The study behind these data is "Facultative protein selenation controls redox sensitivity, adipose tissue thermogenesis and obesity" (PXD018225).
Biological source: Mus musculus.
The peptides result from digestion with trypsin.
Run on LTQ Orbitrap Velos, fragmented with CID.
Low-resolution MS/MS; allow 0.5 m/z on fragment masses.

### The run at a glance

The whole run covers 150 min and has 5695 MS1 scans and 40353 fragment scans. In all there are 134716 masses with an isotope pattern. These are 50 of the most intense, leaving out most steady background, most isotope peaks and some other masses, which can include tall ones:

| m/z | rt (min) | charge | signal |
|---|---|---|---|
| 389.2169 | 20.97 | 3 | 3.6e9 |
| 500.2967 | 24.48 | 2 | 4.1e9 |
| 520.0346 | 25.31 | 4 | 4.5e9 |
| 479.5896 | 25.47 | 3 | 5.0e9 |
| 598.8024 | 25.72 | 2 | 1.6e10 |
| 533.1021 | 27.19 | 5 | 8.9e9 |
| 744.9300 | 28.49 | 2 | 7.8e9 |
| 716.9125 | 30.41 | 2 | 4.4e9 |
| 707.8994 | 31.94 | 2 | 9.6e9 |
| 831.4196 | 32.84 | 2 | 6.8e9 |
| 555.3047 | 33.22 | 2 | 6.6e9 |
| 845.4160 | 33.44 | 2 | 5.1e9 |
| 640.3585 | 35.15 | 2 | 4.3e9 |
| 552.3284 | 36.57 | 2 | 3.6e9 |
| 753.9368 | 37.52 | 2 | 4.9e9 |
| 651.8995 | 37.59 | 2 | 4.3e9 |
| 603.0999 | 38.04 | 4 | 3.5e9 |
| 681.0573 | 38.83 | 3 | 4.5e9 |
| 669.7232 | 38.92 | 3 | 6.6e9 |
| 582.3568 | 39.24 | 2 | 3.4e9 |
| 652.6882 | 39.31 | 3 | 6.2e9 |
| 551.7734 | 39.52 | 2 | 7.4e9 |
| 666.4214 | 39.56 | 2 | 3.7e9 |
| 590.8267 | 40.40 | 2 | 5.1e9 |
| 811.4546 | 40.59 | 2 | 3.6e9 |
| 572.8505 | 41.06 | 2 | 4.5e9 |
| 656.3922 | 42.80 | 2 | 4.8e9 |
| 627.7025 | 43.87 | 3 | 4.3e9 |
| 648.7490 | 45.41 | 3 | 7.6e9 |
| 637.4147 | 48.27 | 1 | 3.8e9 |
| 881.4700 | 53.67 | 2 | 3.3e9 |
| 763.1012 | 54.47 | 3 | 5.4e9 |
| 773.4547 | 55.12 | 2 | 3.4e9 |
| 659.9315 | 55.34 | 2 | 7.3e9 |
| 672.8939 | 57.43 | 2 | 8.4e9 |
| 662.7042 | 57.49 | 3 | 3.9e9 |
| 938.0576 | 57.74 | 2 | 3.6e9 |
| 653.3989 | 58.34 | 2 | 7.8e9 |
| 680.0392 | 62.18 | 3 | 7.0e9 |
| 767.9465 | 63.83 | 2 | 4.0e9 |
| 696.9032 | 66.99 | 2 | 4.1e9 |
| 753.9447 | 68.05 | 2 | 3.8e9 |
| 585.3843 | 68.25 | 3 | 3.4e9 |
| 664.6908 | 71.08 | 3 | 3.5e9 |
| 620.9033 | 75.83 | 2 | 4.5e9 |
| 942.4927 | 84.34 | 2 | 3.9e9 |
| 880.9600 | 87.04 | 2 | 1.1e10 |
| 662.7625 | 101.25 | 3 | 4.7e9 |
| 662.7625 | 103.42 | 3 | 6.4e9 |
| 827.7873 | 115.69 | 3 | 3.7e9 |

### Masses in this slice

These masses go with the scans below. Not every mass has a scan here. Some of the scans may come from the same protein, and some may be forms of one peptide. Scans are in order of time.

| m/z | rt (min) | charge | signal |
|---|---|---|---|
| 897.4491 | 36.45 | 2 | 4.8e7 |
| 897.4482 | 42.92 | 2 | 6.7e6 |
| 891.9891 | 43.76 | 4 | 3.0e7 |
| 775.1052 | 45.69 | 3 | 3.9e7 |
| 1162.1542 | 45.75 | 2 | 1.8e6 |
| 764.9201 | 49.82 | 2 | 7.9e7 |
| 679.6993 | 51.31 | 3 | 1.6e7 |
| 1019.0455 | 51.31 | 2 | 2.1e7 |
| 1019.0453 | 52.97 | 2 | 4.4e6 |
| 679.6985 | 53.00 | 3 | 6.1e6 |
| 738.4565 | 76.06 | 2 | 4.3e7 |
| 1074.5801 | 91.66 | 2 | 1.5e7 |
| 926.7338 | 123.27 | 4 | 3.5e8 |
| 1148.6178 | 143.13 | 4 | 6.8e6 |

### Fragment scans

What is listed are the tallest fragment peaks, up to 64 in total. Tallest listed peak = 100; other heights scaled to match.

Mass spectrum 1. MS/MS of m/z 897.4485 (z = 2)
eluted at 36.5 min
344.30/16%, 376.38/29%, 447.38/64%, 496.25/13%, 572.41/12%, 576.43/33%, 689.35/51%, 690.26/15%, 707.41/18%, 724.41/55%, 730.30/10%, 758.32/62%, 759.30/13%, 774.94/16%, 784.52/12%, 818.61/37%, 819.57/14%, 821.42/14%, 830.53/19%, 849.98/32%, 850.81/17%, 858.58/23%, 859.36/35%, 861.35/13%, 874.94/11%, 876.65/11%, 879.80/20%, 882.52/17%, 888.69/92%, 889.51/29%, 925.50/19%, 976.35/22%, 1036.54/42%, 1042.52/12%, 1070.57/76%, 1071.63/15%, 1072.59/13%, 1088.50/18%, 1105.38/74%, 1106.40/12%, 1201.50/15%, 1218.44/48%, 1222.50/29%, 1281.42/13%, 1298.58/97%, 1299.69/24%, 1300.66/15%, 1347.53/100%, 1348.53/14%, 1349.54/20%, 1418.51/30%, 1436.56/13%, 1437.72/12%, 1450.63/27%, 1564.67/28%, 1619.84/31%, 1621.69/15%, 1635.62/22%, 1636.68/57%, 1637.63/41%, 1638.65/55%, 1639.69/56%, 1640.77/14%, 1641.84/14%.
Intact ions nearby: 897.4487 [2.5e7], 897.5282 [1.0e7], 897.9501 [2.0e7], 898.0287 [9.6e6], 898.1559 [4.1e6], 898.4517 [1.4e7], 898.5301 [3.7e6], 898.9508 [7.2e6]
ID: [TMT6plex]-NC[Nethylmaleimide]GEMSEIEAK[TMT6plex] (near certain)
Fragment assignments:
344.30  b1
376.38  y1
447.38  y2
572.41  b2
576.43  y3
689.35  y4
690.26  y4 iso1
730.30  a4
758.32  b4
759.30  b4 iso1
818.61  y5
819.57  y5 iso1
861.35  a5
888.69  precursor-H2O^2+
976.35  b6
1036.54  y7
1088.50  b7-NH3
1105.38  b7
1106.40  b7 iso1
1201.50  b8-NH3
1218.44  b8
1222.50  y9
1347.53  b9
1348.53  b9 iso1
1418.51  b10
1450.63  y10

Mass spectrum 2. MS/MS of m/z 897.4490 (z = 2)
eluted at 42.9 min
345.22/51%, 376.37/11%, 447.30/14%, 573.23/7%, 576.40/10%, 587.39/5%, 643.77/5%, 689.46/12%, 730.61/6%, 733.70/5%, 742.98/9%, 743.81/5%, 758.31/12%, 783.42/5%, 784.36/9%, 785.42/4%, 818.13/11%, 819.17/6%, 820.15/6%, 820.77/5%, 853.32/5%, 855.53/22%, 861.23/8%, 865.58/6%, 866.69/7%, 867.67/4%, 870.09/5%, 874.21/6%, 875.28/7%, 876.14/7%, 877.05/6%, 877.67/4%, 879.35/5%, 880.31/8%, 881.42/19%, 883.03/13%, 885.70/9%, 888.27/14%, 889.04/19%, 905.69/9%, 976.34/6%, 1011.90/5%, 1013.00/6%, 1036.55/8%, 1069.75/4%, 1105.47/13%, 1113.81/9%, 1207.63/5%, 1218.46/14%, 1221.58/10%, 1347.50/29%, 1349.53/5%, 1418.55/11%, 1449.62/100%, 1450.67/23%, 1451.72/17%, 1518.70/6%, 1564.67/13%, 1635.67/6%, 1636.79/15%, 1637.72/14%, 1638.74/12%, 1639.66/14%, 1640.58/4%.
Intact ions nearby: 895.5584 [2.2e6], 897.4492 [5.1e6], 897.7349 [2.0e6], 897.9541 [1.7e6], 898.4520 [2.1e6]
The same precursor as scan 1, but 6 min later. Shared peaks include that scan's b9, b10, y1, y2, y3, y4, y7 and y10.
ID: [TMT6plex]-NC[Nethylmaleimide]GEMSEIEAK[TMT6plex] (near certain)
Fragment assignments:
376.37  y1
447.30  y2
576.40  y3
689.46  y4
758.31  b4
888.27  precursor-H2O^2+
905.69  y6
976.34  b6
1036.55  y7
1105.47  b7
1218.46  b8
1347.50  b9
1418.55  b10
1450.67  y10
1451.72  y10 iso1

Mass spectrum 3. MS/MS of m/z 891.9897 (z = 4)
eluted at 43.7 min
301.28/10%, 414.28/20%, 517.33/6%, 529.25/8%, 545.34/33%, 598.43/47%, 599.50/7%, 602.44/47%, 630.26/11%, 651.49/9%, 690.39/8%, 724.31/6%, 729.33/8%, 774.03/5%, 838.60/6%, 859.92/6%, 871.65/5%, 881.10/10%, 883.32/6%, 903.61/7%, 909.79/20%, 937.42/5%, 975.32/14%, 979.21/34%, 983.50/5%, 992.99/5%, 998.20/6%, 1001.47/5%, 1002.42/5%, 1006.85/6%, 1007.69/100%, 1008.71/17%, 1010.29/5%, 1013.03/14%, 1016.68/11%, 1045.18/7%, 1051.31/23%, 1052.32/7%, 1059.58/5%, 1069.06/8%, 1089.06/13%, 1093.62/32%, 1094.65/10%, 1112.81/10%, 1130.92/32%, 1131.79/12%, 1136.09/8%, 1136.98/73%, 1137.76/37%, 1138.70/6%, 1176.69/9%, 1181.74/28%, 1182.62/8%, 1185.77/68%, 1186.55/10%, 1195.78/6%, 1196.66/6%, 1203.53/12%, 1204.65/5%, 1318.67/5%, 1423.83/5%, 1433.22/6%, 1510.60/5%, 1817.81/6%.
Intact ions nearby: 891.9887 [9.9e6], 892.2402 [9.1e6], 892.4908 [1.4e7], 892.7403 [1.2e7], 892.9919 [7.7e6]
ID: [TMT6plex]-ALMPPVK[TMT6plex]PSPGPETSAVEDSK[TMT6plex]ETPAGER (near certain)
Fragment assignments:
301.28  b1
414.28  b2
517.33  a3
529.25  y5
545.34  b3
598.43  b7^2+
602.44  y9^2+
630.26  y6
690.39  b9^2+
724.31  y11^2+
729.33  y19^3+
774.03  y12^2+
838.60  b6
903.61  y15^2+
909.79  y22^3+
979.21  b22^3+
1007.69  y25^3+ or y17-H2O^2+
1010.29  b16^2+
1013.03  b23^3+
1016.68  y17^2+
1051.31  y26^3+ or b17-NH3^2+
1059.58  b17^2+
1069.06  b25^3+
1089.06  y27^3+
1093.62  y19^2+
1130.92  b27^3+
1136.98  y20^2+
1176.69  y21-H2O^2+
1181.74  b19^2+
1185.77  y21^2+
1195.78  b7
1203.53  y9
1204.65  y9 iso1
1318.67  y10

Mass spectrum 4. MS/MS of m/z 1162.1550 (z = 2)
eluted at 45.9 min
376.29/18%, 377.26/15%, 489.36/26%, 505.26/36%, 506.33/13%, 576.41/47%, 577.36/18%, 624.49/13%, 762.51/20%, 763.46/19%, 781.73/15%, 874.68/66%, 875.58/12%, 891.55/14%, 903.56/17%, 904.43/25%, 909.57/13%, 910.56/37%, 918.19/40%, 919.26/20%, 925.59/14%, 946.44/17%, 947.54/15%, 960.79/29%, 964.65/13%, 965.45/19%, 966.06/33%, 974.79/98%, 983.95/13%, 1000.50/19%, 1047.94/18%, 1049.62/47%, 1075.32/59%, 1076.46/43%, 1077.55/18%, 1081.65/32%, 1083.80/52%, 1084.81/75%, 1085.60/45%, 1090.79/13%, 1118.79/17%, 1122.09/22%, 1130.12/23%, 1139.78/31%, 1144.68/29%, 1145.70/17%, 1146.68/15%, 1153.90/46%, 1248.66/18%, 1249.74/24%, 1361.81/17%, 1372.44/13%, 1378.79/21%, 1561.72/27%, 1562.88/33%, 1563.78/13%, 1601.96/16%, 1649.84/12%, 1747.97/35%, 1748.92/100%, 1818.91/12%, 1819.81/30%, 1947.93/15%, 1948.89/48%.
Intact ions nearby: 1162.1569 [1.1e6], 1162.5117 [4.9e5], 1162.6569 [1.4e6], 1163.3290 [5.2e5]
ID: [TMT6plex]-FQAPSGEEK[TMT6plex]ESWIK[TMT6plex] (near certain)
Fragment assignments:
376.29  y1
489.36  y2
505.26  b2
506.33  b2 iso1
576.41  b3
577.36  b3 iso1
762.51  y4
874.68  y11^2+
891.55  y5
918.19  b12^2+
946.44  b7
1075.32  b8
1076.46  b8 iso1
1248.66  y6
1561.72  b10
1562.88  b10 iso1
1747.97  y11
1818.91  y12
1947.93  b13

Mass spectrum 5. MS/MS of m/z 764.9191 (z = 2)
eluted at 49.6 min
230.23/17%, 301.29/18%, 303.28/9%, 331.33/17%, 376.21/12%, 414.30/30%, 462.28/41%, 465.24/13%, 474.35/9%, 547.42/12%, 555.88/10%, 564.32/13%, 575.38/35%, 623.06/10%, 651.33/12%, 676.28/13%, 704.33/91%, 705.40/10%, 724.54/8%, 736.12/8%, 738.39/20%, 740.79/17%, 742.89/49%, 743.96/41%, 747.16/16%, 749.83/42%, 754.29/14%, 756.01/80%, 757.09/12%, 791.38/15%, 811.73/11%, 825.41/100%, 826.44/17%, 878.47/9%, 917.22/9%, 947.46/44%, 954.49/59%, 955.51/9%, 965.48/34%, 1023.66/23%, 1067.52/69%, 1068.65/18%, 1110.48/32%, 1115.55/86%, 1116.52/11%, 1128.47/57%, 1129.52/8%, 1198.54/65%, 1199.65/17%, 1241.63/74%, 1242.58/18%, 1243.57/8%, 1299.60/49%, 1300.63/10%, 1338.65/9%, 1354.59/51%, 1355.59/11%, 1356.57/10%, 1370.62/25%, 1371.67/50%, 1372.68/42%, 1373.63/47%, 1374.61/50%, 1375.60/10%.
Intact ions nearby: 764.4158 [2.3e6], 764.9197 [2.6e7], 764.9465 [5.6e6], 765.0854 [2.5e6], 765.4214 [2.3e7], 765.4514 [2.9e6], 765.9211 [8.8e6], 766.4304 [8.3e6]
ID: [TMT6plex]-TMLESSSYLIR (near certain)
Fragment assignments:
303.28  a1
331.33  b1
462.28  b2
547.42  a3 or y4-NH3
564.32  y4
575.38  b3
651.33  y5
676.28  a4
704.33  b4
705.40  b4 iso1
738.39  y6
756.01  precursor-H2O^2+
791.38  b5
825.41  y7
826.44  y7 iso1
878.47  b6
947.46  b7-H2O
954.49  y8
955.51  y8 iso1
965.48  b7
1067.52  y9
1068.65  y9 iso1
1110.48  b8-H2O
1128.47  b8
1129.52  b8 iso1
1198.54  y10
1199.65  y10 iso1
1241.63  b9
1242.58  b9 iso1
1354.59  b10
1355.59  b10 iso1

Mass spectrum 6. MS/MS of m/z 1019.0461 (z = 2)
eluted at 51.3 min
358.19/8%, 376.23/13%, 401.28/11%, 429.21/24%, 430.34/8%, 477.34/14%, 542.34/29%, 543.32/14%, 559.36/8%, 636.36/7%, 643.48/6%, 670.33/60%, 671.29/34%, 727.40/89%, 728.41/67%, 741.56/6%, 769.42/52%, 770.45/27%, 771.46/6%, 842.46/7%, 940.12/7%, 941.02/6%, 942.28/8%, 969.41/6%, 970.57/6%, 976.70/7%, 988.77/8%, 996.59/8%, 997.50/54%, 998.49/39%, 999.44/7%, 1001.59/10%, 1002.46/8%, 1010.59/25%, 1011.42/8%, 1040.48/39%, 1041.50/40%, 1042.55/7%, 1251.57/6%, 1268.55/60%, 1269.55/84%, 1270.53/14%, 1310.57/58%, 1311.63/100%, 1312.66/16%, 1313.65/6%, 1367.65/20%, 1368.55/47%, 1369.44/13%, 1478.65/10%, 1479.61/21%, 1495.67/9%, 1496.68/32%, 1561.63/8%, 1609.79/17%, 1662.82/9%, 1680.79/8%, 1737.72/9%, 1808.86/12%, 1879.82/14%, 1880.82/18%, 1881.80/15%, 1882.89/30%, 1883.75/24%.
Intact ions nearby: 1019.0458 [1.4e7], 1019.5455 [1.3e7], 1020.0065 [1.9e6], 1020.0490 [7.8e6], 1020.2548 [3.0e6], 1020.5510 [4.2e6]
ID: [TMT6plex]-AGALQVC[Nethylmaleimide]PTDSYTK[TMT6plex] (near certain)
Fragment assignments:
358.19  b2
376.23  y1
401.28  a3
429.21  b3
430.34  b3 iso1
477.34  y2
542.34  b4
670.33  b5
671.29  b5 iso1
727.40  y4
741.56  a6
769.42  b6
770.45  b6 iso1
842.46  y5
969.41  a7
997.50  b7
998.49  b7 iso1
1040.48  y7
1251.57  y8-NH3
1268.55  y8
1310.57  b10
1367.65  y9
1478.65  y10-NH3
1495.67  y10
1662.82  y12-NH3

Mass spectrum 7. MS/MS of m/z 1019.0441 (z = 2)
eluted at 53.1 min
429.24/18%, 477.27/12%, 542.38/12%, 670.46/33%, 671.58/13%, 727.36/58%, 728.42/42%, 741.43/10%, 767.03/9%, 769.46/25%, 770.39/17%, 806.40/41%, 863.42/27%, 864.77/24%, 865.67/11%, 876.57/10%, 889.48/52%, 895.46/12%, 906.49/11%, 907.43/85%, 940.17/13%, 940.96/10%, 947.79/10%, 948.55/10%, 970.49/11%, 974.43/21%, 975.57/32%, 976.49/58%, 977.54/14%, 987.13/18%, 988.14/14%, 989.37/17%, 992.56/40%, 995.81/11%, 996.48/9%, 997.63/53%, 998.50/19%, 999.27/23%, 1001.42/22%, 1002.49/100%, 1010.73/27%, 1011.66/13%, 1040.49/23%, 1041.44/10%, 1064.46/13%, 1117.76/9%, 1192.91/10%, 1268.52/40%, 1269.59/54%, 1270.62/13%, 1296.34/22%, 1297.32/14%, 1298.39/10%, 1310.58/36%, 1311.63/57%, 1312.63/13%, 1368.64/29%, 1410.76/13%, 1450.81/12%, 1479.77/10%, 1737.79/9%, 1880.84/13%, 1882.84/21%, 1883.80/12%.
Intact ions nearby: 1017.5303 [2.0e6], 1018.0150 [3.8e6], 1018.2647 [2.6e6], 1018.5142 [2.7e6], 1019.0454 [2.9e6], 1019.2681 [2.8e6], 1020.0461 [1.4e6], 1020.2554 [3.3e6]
Same precursor as scan 6, but 2 min later. Recurring here: that scan's b5, b6, b7, b10, y2, y4, y7 and y8.
ID: [TMT6plex]-AGALQVC[Nethylmaleimide]PTDSYTK[TMT6plex] (near certain)
Fragment assignments:
429.24  b3
477.27  y2
542.38  b4
670.46  b5
671.58  b5 iso1
727.36  y4
741.43  a6
769.46  b6
997.63  b7
998.50  b7 iso1
1040.49  y7
1041.44  y7 iso1
1268.52  y8
1310.58  b10

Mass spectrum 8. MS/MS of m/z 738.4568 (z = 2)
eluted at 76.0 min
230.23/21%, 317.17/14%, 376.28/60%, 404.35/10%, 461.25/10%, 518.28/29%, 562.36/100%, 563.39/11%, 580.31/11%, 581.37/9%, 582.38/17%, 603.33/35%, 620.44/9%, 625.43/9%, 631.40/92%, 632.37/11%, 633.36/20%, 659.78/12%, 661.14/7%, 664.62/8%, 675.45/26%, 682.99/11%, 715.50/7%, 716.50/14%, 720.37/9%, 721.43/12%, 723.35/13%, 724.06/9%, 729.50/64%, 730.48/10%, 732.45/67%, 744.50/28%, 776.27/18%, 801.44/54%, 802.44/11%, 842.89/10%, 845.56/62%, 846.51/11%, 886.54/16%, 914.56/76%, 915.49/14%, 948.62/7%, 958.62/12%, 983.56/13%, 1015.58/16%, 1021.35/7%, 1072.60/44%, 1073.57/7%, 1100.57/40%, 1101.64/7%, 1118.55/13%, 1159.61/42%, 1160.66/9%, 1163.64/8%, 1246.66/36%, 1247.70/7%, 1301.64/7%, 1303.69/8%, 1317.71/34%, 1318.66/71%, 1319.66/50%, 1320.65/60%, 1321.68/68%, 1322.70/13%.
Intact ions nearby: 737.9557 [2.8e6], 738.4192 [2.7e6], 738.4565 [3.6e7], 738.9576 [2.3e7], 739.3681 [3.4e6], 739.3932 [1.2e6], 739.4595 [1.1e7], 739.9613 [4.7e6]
ID: [TMT6plex]-SSGGLLGLWK[TMT6plex] (near certain)
Fragment assignments:
317.17  b1
376.28  y1 or a2
404.35  b2
461.25  b3
518.28  b4
562.36  y2
563.39  y2 iso1
580.31  y9^2+
631.40  b5
632.37  b5 iso1
675.45  y3
715.50  y4-NH3
716.50  a6
729.50  precursor-H2O^2+
732.45  y4
744.50  b6
801.44  b7
802.44  b7 iso1
845.56  y5
846.51  y5 iso1
886.54  a8
914.56  b8
915.49  b8 iso1
958.62  y6
1015.58  y7
1072.60  y8
1073.57  y8 iso1
1100.57  b9
1101.64  b9 iso1
1159.61  y9
1160.66  y9 iso1

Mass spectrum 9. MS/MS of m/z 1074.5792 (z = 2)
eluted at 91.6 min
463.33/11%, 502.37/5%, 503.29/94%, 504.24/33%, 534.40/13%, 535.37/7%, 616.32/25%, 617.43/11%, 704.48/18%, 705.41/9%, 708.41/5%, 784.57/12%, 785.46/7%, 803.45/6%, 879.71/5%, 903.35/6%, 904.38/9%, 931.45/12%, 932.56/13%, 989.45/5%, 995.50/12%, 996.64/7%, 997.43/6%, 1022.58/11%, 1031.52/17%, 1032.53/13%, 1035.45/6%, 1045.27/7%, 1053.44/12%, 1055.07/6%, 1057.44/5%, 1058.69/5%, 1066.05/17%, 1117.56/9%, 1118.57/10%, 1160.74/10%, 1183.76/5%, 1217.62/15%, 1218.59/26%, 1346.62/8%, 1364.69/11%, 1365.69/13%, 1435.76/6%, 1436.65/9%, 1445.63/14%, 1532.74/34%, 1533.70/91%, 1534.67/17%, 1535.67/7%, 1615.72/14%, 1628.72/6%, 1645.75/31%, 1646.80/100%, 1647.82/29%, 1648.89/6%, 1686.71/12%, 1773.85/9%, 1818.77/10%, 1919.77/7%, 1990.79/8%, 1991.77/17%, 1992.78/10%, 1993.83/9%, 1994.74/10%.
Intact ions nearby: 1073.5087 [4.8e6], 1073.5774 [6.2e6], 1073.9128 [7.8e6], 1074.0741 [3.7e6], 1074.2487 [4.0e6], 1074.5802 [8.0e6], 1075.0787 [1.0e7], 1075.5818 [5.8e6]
ID: [TMT6plex]-TGDLPAFGEC[Nethylmaleimide]VGIASK[TMT6plex] (near certain)
Fragment assignments:
463.33  y2
503.29  b3
504.24  b3 iso1
534.40  y3
616.32  b4
617.43  b4 iso1
704.48  y5
705.41  y5 iso1
784.57  b6
803.45  y6
903.35  a7
931.45  b7
1031.52  y7
1032.53  y7 iso1
1117.56  b9
1160.74  y8
1217.62  y9
1346.62  y10-H2O
1364.69  y10
1435.76  y11
1532.74  y12
1628.72  y13-NH3
1645.75  y13

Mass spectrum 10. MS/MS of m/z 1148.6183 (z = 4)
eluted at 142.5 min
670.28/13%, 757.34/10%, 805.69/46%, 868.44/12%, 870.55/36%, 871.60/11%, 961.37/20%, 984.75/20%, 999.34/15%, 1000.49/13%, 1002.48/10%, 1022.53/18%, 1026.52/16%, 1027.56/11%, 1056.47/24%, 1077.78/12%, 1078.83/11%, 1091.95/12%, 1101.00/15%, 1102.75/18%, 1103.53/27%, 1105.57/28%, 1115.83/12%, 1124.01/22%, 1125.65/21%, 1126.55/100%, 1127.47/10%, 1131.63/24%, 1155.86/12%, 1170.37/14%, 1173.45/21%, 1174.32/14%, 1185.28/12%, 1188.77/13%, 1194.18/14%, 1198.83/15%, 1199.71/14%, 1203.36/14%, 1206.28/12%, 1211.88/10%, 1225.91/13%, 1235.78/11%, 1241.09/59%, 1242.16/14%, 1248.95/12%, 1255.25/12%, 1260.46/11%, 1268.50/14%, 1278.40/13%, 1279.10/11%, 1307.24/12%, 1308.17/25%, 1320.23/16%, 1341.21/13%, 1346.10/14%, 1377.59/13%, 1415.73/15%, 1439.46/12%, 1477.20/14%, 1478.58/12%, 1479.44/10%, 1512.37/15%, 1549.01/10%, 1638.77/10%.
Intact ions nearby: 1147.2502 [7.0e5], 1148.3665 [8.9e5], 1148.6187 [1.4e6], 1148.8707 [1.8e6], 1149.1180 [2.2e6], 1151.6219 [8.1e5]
ID: [TMT6plex]-LLVDSLPPSTK[TMT6plex]PFQEAQSELNQAAADLNQSAGEVVHATR picked at isotope +1 (very likely)
Fragment assignments:
670.28  b4
757.34  b5
805.69  b11^2+
868.44  y8
870.55  b6
871.60  b6 iso1
1026.52  y10
1027.56  y10 iso1
1155.86  b17^2+
1241.09  y24^2+ or y33^3+
1268.50  y12
1320.23  b20^2+
1377.59  b21^2+
1512.37  b24^2+
1638.77  y16

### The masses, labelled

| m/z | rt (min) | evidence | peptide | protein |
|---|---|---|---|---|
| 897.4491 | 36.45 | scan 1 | [TMT6plex]-NC[Nethylmaleimide]GEMSEIEAK[TMT6plex] | Tln2 |
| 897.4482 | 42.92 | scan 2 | [TMT6plex]-NC[Nethylmaleimide]GEMSEIEAK[TMT6plex] | Tln2 |
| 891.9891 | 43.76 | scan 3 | [TMT6plex]-ALMPPVK[TMT6plex]PSPGPETSAVEDSK[TMT6plex]ETPAGER | Plekho2 |
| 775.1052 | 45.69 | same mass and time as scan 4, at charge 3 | [TMT6plex]-FQAPSGEEK[TMT6plex]ESWIK[TMT6plex] | Plekho2 |
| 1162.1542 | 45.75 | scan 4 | [TMT6plex]-FQAPSGEEK[TMT6plex]ESWIK[TMT6plex] | Plekho2 |
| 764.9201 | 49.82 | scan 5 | [TMT6plex]-TMLESSSYLIR | Tln2 |
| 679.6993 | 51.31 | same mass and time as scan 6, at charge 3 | [TMT6plex]-AGALQVC[Nethylmaleimide]PTDSYTK[TMT6plex] | Tln2 |
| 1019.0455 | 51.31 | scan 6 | [TMT6plex]-AGALQVC[Nethylmaleimide]PTDSYTK[TMT6plex] | Tln2 |
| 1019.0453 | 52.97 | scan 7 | [TMT6plex]-AGALQVC[Nethylmaleimide]PTDSYTK[TMT6plex] | Tln2 |
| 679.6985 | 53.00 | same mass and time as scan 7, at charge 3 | [TMT6plex]-AGALQVC[Nethylmaleimide]PTDSYTK[TMT6plex] | Tln2 |
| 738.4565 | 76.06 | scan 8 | [TMT6plex]-SSGGLLGLWK[TMT6plex] | Plekho2 |
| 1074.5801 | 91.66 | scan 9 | [TMT6plex]-TGDLPAFGEC[Nethylmaleimide]VGIASK[TMT6plex] | Tln2 |
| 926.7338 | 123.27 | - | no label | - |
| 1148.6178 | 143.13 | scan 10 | [TMT6plex]-LLVDSLPPSTK[TMT6plex]PFQEAQSELNQAAADLNQSAGEVVHATR picked at isotope +1 | Tln2 |

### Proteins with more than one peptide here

- Scans 1, 2, 5, 6, 7, 9 and 10: 5 peptides of Talin-2 (Tln2, Q71LX4). These scans cover residues 288-298, 1226-1264, 1419-1434, 1608-1618 and 1846-1859 of its 2375 residues.
- Scans 3, 4 and 8: 3 peptides of Pleckstrin homology domain-containing family O member 2 (Plekho2, Q8K124). These scans cover residues 28-37, 100-113 and 203-230 of its 495 residues.